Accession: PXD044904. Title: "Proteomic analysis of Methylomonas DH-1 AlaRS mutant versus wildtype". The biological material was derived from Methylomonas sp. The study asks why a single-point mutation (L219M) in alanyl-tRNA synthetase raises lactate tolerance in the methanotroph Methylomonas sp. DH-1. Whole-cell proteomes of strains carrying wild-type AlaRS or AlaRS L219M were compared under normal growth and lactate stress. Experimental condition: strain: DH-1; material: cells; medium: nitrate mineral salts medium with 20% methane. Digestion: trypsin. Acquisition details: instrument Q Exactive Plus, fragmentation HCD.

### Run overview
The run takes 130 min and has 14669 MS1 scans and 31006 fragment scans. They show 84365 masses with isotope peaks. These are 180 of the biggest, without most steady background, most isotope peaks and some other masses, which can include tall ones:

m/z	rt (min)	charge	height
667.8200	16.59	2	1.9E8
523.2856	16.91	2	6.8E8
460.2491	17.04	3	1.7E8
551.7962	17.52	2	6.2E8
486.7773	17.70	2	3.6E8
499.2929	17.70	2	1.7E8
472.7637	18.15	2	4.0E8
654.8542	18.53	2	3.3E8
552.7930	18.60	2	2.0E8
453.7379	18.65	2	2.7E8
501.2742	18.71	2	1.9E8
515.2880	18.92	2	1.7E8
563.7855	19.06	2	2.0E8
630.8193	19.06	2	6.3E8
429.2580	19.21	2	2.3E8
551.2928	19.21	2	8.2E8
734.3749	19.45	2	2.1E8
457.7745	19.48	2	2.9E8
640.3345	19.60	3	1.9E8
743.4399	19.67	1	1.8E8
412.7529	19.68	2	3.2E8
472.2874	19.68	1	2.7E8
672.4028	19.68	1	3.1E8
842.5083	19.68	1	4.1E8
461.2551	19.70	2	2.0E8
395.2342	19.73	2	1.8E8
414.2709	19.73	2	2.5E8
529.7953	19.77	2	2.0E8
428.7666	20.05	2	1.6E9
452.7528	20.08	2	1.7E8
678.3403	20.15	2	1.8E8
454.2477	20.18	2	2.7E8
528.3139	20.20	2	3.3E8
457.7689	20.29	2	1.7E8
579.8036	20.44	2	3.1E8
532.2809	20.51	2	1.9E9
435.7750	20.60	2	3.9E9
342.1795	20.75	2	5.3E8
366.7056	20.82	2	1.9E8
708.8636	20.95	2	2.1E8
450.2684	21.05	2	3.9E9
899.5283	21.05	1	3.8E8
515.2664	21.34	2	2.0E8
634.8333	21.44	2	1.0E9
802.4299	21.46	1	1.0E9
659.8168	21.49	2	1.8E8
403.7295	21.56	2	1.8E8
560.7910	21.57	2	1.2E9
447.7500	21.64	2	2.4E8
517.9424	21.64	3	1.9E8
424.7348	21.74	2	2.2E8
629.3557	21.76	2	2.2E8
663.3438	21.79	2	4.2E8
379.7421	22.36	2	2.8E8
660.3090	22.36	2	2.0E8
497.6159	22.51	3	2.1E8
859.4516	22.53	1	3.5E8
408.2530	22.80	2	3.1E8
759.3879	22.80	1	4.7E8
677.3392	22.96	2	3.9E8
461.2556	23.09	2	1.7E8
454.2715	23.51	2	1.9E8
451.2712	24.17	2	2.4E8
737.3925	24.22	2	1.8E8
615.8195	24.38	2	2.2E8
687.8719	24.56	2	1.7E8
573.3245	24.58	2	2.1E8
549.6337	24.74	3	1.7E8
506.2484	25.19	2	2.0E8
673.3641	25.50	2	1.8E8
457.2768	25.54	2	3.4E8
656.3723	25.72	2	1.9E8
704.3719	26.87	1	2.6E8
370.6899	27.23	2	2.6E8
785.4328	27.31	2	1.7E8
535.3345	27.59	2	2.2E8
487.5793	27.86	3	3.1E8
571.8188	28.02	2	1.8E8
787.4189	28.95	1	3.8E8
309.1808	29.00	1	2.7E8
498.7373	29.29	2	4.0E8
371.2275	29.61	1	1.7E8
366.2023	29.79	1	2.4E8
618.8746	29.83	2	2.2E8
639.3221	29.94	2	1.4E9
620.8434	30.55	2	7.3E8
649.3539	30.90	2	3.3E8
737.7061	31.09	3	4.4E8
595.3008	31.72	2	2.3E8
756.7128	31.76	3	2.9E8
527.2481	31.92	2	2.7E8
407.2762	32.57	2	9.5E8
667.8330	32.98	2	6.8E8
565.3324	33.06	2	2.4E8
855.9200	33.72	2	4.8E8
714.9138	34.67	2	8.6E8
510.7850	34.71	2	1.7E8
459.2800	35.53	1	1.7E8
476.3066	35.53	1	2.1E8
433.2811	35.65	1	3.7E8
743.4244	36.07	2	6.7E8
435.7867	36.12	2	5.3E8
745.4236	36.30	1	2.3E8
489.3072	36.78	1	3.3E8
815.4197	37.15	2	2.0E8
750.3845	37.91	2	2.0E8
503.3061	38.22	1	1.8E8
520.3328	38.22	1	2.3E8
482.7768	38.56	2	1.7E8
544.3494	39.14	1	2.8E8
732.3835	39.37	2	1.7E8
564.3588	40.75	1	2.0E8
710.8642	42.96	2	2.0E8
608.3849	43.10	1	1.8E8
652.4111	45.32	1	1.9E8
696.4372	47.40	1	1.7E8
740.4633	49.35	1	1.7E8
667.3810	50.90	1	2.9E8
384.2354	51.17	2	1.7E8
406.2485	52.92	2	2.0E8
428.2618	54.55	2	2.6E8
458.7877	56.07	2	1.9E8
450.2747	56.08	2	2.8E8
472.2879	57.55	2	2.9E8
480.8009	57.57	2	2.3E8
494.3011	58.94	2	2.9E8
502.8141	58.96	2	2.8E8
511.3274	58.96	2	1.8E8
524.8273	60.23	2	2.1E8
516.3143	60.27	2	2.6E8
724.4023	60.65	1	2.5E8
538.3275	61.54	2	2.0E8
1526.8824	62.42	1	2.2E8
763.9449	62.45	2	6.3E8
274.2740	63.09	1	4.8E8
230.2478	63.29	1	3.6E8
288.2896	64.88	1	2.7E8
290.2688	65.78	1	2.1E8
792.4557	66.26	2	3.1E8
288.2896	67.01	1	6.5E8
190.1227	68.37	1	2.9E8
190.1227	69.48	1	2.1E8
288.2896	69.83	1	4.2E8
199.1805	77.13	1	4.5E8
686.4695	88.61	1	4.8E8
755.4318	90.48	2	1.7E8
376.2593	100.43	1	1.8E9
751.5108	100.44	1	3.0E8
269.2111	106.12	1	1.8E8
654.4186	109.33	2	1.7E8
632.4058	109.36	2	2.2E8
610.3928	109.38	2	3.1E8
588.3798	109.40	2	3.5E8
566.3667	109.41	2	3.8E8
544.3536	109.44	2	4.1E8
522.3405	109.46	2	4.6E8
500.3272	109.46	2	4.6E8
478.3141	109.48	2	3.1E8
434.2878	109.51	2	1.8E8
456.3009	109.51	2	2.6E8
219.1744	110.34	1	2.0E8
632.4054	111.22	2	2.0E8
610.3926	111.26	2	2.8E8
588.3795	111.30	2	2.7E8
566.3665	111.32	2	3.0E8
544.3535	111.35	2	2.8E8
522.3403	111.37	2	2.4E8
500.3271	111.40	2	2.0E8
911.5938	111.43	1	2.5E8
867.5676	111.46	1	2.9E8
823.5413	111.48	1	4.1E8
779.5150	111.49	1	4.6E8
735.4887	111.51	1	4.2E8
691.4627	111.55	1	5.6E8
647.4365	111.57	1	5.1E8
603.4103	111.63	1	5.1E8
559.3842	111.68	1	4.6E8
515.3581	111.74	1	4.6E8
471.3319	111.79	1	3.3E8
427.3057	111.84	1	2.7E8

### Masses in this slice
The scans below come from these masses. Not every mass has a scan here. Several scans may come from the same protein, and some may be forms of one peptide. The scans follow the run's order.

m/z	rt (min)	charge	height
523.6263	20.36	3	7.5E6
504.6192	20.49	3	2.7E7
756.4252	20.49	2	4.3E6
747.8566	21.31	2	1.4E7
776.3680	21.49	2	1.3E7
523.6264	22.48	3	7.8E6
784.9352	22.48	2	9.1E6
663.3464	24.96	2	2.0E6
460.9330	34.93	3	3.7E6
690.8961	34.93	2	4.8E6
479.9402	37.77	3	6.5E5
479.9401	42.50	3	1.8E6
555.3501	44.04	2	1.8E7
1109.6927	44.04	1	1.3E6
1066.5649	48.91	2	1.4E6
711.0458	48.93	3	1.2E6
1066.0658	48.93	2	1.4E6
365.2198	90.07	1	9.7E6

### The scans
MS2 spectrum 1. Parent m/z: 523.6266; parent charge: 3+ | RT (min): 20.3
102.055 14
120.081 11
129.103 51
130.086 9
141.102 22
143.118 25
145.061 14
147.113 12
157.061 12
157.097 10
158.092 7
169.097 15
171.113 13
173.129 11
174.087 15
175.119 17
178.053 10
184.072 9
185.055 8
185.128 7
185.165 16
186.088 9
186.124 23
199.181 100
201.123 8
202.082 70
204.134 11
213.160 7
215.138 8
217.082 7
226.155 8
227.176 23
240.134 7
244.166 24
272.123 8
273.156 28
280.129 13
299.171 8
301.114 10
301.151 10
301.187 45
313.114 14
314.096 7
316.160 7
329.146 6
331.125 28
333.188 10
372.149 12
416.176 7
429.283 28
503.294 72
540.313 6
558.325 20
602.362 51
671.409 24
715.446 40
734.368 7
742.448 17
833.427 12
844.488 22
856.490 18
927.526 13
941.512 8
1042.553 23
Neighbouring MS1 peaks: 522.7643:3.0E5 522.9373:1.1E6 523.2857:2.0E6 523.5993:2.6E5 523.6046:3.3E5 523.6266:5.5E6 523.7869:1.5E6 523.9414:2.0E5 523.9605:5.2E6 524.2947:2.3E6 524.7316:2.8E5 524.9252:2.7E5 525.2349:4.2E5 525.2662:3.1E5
ID: LLSGGVDANALEK[Carbamidomethyl]PK, likely
Peak identities:
102.055 imm(E)
129.103 y1-H2O
130.086 y1-NH3
147.113 y1
184.072 internal SGG-H2O
199.181 a2
202.082 internal SGG
226.155 y2-H2O
227.176 b2
244.166 y2
272.123 internal GVD
299.171 internal NAL
301.114 internal DAN
301.151 internal SGGV
329.146 internal GGVD
372.149 internal DANA
429.283 y3
540.313 y4-H2O
558.325 y4
671.409 y5
742.448 y6
856.490 y7
927.526 y8
1042.553 y9

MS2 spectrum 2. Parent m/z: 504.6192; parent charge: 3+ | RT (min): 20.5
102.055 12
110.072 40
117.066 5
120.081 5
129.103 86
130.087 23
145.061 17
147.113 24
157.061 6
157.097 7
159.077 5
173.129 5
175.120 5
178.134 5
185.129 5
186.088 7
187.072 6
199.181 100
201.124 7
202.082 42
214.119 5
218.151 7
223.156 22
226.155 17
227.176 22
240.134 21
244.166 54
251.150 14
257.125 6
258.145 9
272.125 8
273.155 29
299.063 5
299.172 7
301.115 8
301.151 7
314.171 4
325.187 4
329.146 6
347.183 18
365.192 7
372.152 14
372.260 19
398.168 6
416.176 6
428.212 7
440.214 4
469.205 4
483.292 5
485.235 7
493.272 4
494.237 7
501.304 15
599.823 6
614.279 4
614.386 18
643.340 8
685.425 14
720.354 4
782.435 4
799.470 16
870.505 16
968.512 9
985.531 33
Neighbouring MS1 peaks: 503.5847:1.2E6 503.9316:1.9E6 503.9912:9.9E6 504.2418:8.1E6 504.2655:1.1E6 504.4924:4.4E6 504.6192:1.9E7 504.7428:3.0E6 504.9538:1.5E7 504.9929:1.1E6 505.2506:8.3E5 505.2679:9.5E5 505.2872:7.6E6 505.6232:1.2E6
ID: LLSGGVDANALEKPK, confident
Peak identities:
102.055 imm(E)
117.066 internal SG-CO
129.103 y1-H2O
130.087 y1-NH3
145.061 internal SG
147.113 y1
157.097 internal GV
159.077 internal DA-CO
173.129 internal LS-CO
185.129 internal AL
186.088 internal AN
187.072 internal DA
199.181 a2
201.124 internal LS
202.082 internal SGG
214.119 internal GGV
226.155 y2-H2O
227.176 b2
240.134 internal EK-H2O
244.166 y2
257.125 internal ANA
258.145 internal EK
272.125 internal GVD
299.172 internal NAL
301.115 internal DAN
301.151 internal SGGV
314.171 internal ALE
329.146 internal GGVD
372.152 internal DANA
372.260 y3
428.212 internal NALE
483.292 y4-H2O
493.272 y9^2
501.304 y4
599.823 y12^2
614.386 y5
643.340 y13^2
685.425 y6
782.435 y7-NH3
799.470 y7
870.505 y8
968.512 y9-NH3
985.531 y9

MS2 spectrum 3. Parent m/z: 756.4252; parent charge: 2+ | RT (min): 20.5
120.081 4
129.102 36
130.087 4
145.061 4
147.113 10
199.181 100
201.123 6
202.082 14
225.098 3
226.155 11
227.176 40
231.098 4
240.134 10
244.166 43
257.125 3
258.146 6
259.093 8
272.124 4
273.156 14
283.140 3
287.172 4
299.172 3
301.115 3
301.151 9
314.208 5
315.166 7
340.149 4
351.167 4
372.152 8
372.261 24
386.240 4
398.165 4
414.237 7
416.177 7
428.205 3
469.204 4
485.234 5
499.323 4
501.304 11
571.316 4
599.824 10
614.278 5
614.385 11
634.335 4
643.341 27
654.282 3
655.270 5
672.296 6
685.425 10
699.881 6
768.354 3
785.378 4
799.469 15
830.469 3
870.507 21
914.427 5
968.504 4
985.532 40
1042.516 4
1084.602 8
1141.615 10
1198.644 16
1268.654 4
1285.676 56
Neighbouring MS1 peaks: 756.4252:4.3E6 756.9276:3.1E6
The same neutral mass as scan 2, at another charge and at about the same time. Shared peaks include scan 2's y4, y5, y6, y7, y8, y9, y12^2 and y13^2.
ID: LLSGGVDANALEKPK, confident
Peak identities:
129.102 y1-H2O
130.087 y1-NH3
145.061 internal SG
147.113 y1
199.181 a2
201.123 internal LS
202.082 internal SGG
226.155 y2-H2O
227.176 b2
240.134 internal EK-H2O
244.166 y2
257.125 internal ANA
258.146 internal EK
272.124 internal GVD
299.172 internal NAL
301.115 internal DAN
301.151 internal SGGV
314.208 b3
315.166 internal LSGG
372.152 internal DANA
372.261 y3
501.304 y4
571.316 y11^2
599.824 y12^2
614.385 y5
634.335 y13-H2O^2
643.341 y13^2
685.425 y6
699.881 y14^2
799.469 y7
870.507 y8
968.504 y9-NH3
985.532 y9
1084.602 y10
1141.615 y11
1198.644 y12
1268.654 y13-NH3
1285.676 y13

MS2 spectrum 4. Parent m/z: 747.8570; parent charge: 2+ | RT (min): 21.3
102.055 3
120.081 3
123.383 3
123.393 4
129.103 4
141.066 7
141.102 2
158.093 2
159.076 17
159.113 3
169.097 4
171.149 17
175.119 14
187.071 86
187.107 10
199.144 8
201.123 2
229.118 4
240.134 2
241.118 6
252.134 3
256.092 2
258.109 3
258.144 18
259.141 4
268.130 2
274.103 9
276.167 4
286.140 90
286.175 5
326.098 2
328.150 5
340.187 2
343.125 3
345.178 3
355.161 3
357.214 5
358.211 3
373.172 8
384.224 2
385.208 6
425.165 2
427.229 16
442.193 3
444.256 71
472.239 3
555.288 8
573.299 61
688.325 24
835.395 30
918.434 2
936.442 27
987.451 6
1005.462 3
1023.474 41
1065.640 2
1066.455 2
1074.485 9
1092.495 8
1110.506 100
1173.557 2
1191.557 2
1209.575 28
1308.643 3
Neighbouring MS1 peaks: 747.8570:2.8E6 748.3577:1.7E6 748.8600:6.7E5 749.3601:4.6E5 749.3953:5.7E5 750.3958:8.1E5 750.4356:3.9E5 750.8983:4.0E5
ID: GEVVSSTFDEPATR, confident
Peak identities:
102.055 imm(E)
120.081 imm(F)
141.102 internal PA-CO
158.093 y1-NH3
159.076 a2
159.113 internal VS-CO
169.097 internal PA
171.149 internal VV-CO
175.119 y1
187.071 b2
187.107 internal VS
199.144 internal VV
201.123 internal EV-CO
229.118 internal EV
258.144 a3
259.141 y2-NH3
268.130 b3-H2O
276.167 y2
286.140 b3
286.175 internal VVS
357.214 a4
385.208 b4
427.229 y4-NH3
444.256 y4
472.239 b5
555.288 y5-H2O
573.299 y5
688.325 y6
835.395 y7
918.434 y8-H2O
936.442 y8
1005.462 y9-H2O
1023.474 y9
1092.495 y10-H2O
1110.506 y10
1191.557 y11-H2O
1209.575 y11
1308.643 y12

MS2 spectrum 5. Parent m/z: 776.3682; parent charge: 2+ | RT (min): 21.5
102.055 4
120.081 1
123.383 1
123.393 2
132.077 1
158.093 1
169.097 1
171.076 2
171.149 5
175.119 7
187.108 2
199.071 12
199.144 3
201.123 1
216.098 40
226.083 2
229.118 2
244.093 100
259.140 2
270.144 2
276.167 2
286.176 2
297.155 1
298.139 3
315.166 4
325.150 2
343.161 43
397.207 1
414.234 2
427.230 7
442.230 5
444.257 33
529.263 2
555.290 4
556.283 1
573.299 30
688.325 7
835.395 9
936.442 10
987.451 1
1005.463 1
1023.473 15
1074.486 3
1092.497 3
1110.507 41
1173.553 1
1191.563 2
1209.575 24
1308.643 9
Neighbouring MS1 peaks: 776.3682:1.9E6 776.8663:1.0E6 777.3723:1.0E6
Against scan 4, this peptide measures about 57.02 Da heavier. Recurring here: scan 4's y5, y6, y7, y8, y9, y10, y11 and y12. Shifted by that mass: that scan's b2 to 244.093, b3 to 343.161, b4 to 442.230, b5 to 529.263.
ID: [Carbamidomethyl]-GEVVSSTFDEPATR, likely
Peak identities:
102.055 imm(E)
120.081 imm(F)
158.093 y1-NH3
169.097 internal PA
171.149 internal VV-CO
175.119 y1
187.108 internal VS
199.144 internal VV
201.123 internal EV-CO
216.098 a2
226.083 b2-H2O
229.118 internal EV
244.093 b2
259.140 y2-NH3
270.144 internal PAT
276.167 y2
286.176 internal VVS
298.139 internal EPA
315.166 a3
325.150 b3-H2O
343.161 b3
414.234 a4
427.230 y4-NH3
442.230 b4
444.257 y4
529.263 b5
555.290 y5-H2O
573.299 y5
688.325 y6
835.395 y7
936.442 y8
1005.463 y9-H2O
1023.473 y9
1092.497 y10-H2O
1110.507 y10
1191.563 y11-H2O
1209.575 y11
1308.643 y12

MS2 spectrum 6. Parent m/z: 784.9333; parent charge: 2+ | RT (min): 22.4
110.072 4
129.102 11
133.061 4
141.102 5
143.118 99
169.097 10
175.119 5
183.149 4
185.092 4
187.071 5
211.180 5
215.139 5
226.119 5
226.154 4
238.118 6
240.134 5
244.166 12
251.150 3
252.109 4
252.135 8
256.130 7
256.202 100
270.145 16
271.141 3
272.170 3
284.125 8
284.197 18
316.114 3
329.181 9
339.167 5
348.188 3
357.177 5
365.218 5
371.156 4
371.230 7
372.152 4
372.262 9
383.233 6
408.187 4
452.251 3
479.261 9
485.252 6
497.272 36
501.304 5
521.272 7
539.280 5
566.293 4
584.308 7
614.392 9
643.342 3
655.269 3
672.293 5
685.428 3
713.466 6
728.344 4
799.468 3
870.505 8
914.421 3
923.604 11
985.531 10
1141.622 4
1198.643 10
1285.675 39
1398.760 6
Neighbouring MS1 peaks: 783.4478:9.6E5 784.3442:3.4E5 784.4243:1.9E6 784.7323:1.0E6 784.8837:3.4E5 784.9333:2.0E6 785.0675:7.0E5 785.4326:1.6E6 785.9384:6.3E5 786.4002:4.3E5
Against scan 3, the neutral mass is about 57.02 Da heavier. Recurring here: scan 3's y6, y7, y8, y9, y11, y12, y13 and y13^2. Moved by the same mass: that scan's b2 to 284.197, b3 to 371.230.
ID: [Carbamidomethyl]-LLSGGVDANALEKPK, probable
Peak identities:
129.102 y1-H2O
143.118 a1
187.071 internal DA
226.154 y2-H2O
244.166 y2
256.202 a2
284.197 b2
371.230 b3
372.152 internal DANA
372.262 y3
501.304 y4
614.392 y5
643.342 y13^2
685.428 y6
799.468 y7
870.505 y8
985.531 y9
1141.622 y11
1198.643 y12
1285.675 y13
1398.760 y14

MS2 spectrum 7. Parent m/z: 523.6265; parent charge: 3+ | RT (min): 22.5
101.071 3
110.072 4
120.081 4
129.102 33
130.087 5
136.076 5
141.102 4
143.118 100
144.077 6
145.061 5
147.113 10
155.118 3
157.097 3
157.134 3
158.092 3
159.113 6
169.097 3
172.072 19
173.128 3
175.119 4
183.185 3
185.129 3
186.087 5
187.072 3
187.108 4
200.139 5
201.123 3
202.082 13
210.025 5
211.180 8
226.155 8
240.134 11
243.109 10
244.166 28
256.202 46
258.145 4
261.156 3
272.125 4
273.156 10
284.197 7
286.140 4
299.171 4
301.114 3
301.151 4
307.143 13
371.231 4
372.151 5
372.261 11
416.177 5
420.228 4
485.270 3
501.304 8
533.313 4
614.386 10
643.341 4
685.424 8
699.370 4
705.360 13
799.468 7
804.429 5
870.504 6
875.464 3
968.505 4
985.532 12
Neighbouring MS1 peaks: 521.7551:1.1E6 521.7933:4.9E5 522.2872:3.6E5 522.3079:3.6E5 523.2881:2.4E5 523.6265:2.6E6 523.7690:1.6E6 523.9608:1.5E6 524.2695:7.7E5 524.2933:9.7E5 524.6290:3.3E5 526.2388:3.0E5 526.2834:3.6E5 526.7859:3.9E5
Same neutral mass as scan 6, in a different charge state and at about the same time. Shared peaks include scan 6's y3, y4, y5, y6, y7, y8, y9 and y13^2.
ID: [Carbamidomethyl]-LLSGGVDANALEKPK, likely
Peak identities:
129.102 y1-H2O
130.087 y1-NH3
143.118 a1
145.061 internal SG
147.113 y1
157.097 internal GV
157.134 internal AL-CO
158.092 internal AN-CO
173.128 internal LS-CO
185.129 internal AL
186.087 internal AN
187.072 internal DA
201.123 internal LS
202.082 internal SGG
226.155 y2-H2O
240.134 internal EK-H2O
244.166 y2
256.202 a2
258.145 internal EK
272.125 internal GVD
284.197 b2
286.140 internal VDA
299.171 internal NAL
301.114 internal DAN
301.151 internal SGGV
371.231 b3
372.151 internal DANA
372.261 y3
485.270 b5
501.304 y4
614.386 y5
643.341 y13^2
685.424 y6
699.370 b7
799.468 y7
870.504 y8
968.505 y9-NH3
985.532 y9

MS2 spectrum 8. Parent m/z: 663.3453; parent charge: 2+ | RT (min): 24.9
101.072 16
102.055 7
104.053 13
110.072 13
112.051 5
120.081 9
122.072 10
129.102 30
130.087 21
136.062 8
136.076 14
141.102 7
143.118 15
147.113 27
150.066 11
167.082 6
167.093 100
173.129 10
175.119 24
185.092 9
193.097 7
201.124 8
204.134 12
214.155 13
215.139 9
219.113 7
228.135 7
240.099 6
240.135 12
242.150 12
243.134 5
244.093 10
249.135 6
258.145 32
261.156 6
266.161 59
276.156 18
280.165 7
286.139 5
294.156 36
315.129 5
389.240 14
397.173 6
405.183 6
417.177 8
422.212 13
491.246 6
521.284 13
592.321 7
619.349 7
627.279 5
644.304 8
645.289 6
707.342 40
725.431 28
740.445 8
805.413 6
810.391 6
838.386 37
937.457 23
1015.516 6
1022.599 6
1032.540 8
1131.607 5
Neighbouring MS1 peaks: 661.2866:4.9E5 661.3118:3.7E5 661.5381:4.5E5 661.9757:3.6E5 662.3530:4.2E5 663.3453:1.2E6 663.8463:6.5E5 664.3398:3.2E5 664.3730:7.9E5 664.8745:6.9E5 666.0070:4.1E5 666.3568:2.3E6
ID: [Carbamidomethyl]-HVQVADMVIEK, possible; H[Carbamidomethyl]VQVADMVIEK, unlikely
Peak identities (top candidate):
101.072 imm(Q)
102.055 imm(E)
104.053 imm(M)
110.072 imm(H)
129.102 y1-H2O
130.087 y1-NH3
147.113 y1
167.093 a1
215.139 internal IE-CO
228.135 internal VQ
243.134 internal IE
258.145 y2-H2O
266.161 a2
276.156 y2
286.139 internal VAD
294.156 b2
389.240 y3
422.212 b3
521.284 b4
592.321 b5
619.349 y5
707.342 b6
805.413 y7
810.391 a7
838.386 b7
937.457 b8
1015.516 y9-NH3
1032.540 y9
1131.607 y10

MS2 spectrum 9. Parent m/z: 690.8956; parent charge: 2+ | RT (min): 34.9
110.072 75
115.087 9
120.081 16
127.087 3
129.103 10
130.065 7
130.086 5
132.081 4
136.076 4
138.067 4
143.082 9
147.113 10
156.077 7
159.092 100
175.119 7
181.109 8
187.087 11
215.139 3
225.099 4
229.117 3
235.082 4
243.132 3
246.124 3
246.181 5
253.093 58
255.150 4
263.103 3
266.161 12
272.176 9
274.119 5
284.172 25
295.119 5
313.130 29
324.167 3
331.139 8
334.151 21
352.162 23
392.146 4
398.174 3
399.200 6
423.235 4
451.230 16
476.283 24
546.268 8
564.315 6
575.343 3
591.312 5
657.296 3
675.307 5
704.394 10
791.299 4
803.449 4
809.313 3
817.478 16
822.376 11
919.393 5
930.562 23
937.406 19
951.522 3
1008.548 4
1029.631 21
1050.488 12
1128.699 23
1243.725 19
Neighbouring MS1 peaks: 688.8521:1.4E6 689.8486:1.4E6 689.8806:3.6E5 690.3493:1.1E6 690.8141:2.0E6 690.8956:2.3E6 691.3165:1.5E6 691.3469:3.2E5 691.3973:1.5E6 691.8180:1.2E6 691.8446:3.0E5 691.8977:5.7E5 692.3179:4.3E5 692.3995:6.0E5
ID: HDVVILLDSITR, confident
Peak identities:
110.072 imm(H)
175.119 y1
215.139 internal IT
225.099 a2
229.117 internal LD
235.082 b2-H2O
253.093 b2
324.167 a3
334.151 b3-H2O
352.162 b3
423.235 a4
451.230 b4
476.283 y4
564.315 b5
591.312 y5
704.394 y6
817.478 y7
930.562 y8
1029.631 y9
1128.699 y10
1243.725 y11

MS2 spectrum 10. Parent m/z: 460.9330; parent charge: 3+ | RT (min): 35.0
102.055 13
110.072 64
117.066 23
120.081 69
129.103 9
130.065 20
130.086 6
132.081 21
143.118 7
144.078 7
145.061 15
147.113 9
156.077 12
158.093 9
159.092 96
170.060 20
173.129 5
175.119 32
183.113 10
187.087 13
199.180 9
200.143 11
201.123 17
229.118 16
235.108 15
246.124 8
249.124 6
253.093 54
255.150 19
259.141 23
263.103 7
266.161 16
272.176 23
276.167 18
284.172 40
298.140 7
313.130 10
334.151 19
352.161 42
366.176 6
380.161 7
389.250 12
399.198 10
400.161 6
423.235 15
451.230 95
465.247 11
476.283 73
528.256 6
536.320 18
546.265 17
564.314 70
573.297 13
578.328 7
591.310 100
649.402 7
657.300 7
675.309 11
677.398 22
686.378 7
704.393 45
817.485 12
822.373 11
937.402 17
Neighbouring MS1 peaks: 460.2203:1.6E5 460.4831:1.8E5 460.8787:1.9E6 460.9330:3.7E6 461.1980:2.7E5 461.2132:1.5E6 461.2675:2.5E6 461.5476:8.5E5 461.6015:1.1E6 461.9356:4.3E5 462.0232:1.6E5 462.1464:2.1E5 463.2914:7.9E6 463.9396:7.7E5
Same neutral mass as scan 9, in a different charge state and at about the same time. The peaks in common include scan 9's b3, b4, b5, y1, y4, y5, y6 and y7.
ID: HDVVILLDSITR, confident
Peak identities:
110.072 imm(H)
158.093 y1-NH3
173.129 internal SI-CO
175.119 y1
183.113 internal SI-H2O
201.123 internal SI
229.118 internal LD
253.093 b2
259.141 y2-NH3
276.167 y2
334.151 b3-H2O
352.161 b3
389.250 y3
423.235 a4
451.230 b4
476.283 y4
536.320 a5
564.314 b5
573.297 y5-H2O
591.310 y5
649.402 a6
677.398 b6
686.378 y6-H2O
704.393 y6
817.485 y7
Probably mixed in: GSWLDFEFDHK, charge 3, m/z 460.88; its peaks: b2 145.061, y1 147.113, y2 284.172, y3 399.198, y4 546.265, y5 675.309, y6 822.373, y7 937.402

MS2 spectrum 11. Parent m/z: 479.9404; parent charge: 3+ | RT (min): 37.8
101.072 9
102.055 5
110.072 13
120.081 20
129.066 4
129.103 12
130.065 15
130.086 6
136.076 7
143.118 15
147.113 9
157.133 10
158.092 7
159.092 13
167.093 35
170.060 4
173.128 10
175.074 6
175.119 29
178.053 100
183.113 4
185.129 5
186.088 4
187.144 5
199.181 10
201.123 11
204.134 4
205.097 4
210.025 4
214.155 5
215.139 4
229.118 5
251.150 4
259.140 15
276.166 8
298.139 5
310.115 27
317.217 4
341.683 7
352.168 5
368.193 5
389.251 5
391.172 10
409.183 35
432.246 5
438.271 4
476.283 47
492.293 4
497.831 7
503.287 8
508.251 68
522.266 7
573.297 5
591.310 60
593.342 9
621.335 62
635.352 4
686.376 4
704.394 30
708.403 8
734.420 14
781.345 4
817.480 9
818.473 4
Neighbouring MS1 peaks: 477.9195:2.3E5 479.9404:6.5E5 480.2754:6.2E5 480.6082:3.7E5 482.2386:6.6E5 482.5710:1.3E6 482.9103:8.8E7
Against scan 10, this peptide measures about 57.02 Da heavier. The peaks in common include that scan's y1, y2, y3, y4, y5, y6 and y7. Shifted by that mass: scan 10's b2 to 310.115, b3 to 409.183, b4 to 508.251, b5 to 621.335, b6 to 734.420.
ID: [Carbamidomethyl]-HDVVILLDSITR, possible; H[Carbamidomethyl]DVVILLDSITR, unlikely
Peak identities (top candidate):
110.072 imm(H)
158.092 y1-NH3
167.093 a1
173.128 internal SI-CO
175.119 y1
183.113 internal SI-H2O
187.144 internal IT-CO
201.123 internal SI
205.097 b3^2
215.139 internal IT
229.118 internal LD
259.140 y2-NH3
276.166 y2
310.115 b2
389.251 y3
391.172 b3-H2O
409.183 b3
476.283 y4
508.251 b4
573.297 y5-H2O
591.310 y5
593.342 a5
621.335 b5
704.394 y6
734.420 b6
817.480 y7

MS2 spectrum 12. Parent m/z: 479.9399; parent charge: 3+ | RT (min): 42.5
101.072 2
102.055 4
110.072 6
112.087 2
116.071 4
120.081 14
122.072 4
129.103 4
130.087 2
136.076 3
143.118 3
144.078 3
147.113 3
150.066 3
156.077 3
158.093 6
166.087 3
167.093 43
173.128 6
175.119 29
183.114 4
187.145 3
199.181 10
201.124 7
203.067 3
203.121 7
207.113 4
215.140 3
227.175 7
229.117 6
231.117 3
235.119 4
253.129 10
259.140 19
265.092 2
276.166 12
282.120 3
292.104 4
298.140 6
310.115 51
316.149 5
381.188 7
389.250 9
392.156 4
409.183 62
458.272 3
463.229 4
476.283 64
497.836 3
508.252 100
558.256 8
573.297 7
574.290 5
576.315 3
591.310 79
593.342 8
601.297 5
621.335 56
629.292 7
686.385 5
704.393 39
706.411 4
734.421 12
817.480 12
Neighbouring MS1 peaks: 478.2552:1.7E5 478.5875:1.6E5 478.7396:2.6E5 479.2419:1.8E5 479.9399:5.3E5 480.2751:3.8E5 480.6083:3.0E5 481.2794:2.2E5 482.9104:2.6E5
Relative to scan 10, the neutral mass is about 57.02 Da heavier. Recurring here: scan 10's y1, y2, y3, y4, y5, y6 and y7. Shifted by that mass: that scan's b2 to 310.115, b3 to 409.183, b4 to 508.252, b5 to 621.335, b6 to 734.421.
ID: [Carbamidomethyl]-HDVVILLDSITR, likely; H[Carbamidomethyl]DVVILLDSITR, unlikely
Peak identities (top candidate):
110.072 imm(H)
112.087 imm(R-NH3)
158.093 y1-NH3
167.093 a1
173.128 internal SI-CO
175.119 y1
183.114 internal SI-H2O
187.145 internal IT-CO
199.181 internal IL-CO
201.124 internal SI
203.067 internal DS
215.140 internal IT
227.175 internal IL
229.117 internal LD
259.140 y2-NH3
276.166 y2
282.120 a2
292.104 b2-H2O
298.140 internal LDS-H2O
310.115 b2
316.149 internal LDS
381.188 a3
389.250 y3
409.183 b3
458.272 y4-H2O
476.283 y4
508.252 b4
573.297 y5-H2O
591.310 y5
593.342 a5
621.335 b5
686.385 y6-H2O
704.393 y6
734.421 b6
817.480 y7

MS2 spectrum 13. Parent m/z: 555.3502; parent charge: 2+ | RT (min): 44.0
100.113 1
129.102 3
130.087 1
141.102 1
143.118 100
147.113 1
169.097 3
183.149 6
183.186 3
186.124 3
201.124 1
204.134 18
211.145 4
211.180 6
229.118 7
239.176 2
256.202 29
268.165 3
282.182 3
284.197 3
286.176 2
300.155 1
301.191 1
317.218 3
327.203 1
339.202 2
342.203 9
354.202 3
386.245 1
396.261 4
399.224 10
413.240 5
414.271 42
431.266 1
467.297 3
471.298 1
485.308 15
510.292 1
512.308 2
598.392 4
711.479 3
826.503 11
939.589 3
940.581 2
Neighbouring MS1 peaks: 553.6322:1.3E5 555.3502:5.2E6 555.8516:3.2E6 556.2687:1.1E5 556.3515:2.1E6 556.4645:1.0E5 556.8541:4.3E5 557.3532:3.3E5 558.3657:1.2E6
ID: [Carbamidomethyl]-IIDLIAPIGK, probable
Peak identities:
129.102 y1-H2O
130.087 y1-NH3
141.102 internal AP-CO
143.118 a1
147.113 y1
169.097 internal AP
183.149 internal PI-CO
186.124 y2-H2O
201.124 internal ID-CO
204.134 y2
211.145 internal PI
229.118 internal ID
256.202 a2
268.165 internal PIG
282.182 internal IAP
284.197 b2
317.218 y3
339.202 internal APIG
342.203 internal IDL
396.261 y4-H2O
399.224 b3
413.240 internal DLIA
414.271 y4
485.308 y5
512.308 b4
598.392 y6
711.479 y7
826.503 y8
939.589 y9

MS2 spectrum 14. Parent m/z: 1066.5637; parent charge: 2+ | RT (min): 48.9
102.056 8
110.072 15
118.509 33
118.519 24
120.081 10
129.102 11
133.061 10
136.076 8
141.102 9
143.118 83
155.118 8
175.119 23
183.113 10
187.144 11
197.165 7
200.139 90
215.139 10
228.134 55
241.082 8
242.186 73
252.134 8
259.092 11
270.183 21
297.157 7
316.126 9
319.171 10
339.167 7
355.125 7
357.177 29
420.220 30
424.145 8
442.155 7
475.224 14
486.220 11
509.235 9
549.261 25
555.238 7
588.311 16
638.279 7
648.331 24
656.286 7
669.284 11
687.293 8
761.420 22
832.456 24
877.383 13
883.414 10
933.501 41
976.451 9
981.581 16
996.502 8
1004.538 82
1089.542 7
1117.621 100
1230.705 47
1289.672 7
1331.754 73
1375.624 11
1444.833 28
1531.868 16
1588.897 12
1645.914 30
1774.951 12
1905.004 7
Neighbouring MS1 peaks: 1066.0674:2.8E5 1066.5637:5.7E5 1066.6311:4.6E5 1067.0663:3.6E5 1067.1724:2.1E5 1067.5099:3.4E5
ID: NIEEGGSLTIIATALVETGSR via the M+1 peak, confident
Peak identities:
102.056 imm(E)
175.119 y1
187.144 internal LT-CO
200.139 a2
215.139 internal LT
228.134 b2
241.082 internal EE-H2O
259.092 internal EE
319.171 y3
339.167 b3-H2O
357.177 b3
420.220 y4
486.220 b4
549.261 y5
648.331 y6
669.284 b7-H2O
687.293 b7
761.420 y7
832.456 y8
883.414 b9-H2O
933.501 y9
996.502 b10-H2O
1004.538 y10
1117.621 y11
1230.705 y12
1331.754 y13
1444.833 y14
1531.868 y15
1588.897 y16
1645.914 y17
1774.951 y18

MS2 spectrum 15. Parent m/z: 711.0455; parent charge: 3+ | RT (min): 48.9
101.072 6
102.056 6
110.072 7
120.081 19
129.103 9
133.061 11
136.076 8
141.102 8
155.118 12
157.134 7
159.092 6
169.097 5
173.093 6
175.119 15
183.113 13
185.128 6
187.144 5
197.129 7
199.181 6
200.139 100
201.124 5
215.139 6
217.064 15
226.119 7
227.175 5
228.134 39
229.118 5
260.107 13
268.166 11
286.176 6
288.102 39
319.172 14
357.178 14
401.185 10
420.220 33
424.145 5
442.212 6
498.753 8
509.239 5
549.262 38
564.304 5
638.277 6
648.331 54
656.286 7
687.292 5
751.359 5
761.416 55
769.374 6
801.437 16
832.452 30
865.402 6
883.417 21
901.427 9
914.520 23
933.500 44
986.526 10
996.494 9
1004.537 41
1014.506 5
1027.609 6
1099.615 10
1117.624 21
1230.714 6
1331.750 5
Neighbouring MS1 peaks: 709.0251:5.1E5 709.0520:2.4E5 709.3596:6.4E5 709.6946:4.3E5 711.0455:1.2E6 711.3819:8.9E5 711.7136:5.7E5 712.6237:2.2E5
ID: NIEEGGSLTIIATALVETGSR, confident
Peak identities:
102.056 imm(E)
157.134 internal IA-CO
173.093 internal AT
175.119 y1
183.113 internal SL-H2O
185.128 internal IA
187.144 internal LT-CO
197.129 internal LT-H2O
199.181 internal II-CO
200.139 a2
201.124 internal SL
215.139 internal LT
227.175 internal II
228.134 b2
229.118 internal VE
268.166 internal IAT-H2O
286.176 internal IAT
319.172 y3
357.178 b3
420.220 y4
549.262 y5
648.331 y6
687.292 b7
761.416 y7
832.452 y8
883.417 b9-H2O
901.427 b9
933.500 y9
986.526 y10-H2O
996.494 b10-H2O
1004.537 y10
1014.506 b10
1099.615 y11-H2O
1117.624 y11
1230.714 y12
1331.750 y13

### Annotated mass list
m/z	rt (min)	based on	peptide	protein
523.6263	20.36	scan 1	LLSGGVDANALEK[Carbamidomethyl]PK (uncertain)	rho, if the peptide is right
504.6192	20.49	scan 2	LLSGGVDANALEKPK	rho
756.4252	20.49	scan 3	LLSGGVDANALEKPK	rho
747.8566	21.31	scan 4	GEVVSSTFDEPATR	rho
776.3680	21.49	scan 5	[Carbamidomethyl]-GEVVSSTFDEPATR (uncertain)	rho, if the peptide is right
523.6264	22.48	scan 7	[Carbamidomethyl]-LLSGGVDANALEKPK (uncertain)	rho, if the peptide is right
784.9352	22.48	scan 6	[Carbamidomethyl]-LLSGGVDANALEKPK	rho
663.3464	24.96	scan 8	[Carbamidomethyl]-HVQVADMVIEK (site uncertain)	rho
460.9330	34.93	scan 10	HDVVILLDSITR	rho
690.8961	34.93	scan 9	HDVVILLDSITR	rho
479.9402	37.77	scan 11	[Carbamidomethyl]-HDVVILLDSITR (uncertain)	rho, if the peptide is right
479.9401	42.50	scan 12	[Carbamidomethyl]-HDVVILLDSITR (uncertain)	rho, if the peptide is right
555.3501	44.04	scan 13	[Carbamidomethyl]-IIDLIAPIGK	rho
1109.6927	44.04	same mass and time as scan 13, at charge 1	[Carbamidomethyl]-IIDLIAPIGK	rho
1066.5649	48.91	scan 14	NIEEGGSLTIIATALVETGSR via the M+1 peak	rho
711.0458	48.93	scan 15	NIEEGGSLTIIATALVETGSR	rho
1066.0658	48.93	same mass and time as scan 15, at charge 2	NIEEGGSLTIIATALVETGSR	rho
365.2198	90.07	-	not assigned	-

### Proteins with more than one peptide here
- Scans 2, 3, 4, 6, 8, 9, 10, 13, 14 and 15: 6 peptides of Transcription termination factor Rho (rho, A0A177NYE6, Methylomonas koyamae). These scans cover residues 161-170, 225-249, 258-269, 284-298 and 306-326 of its 418 residues. Scans 1, 5, 7, 11 and 12 may belong here too.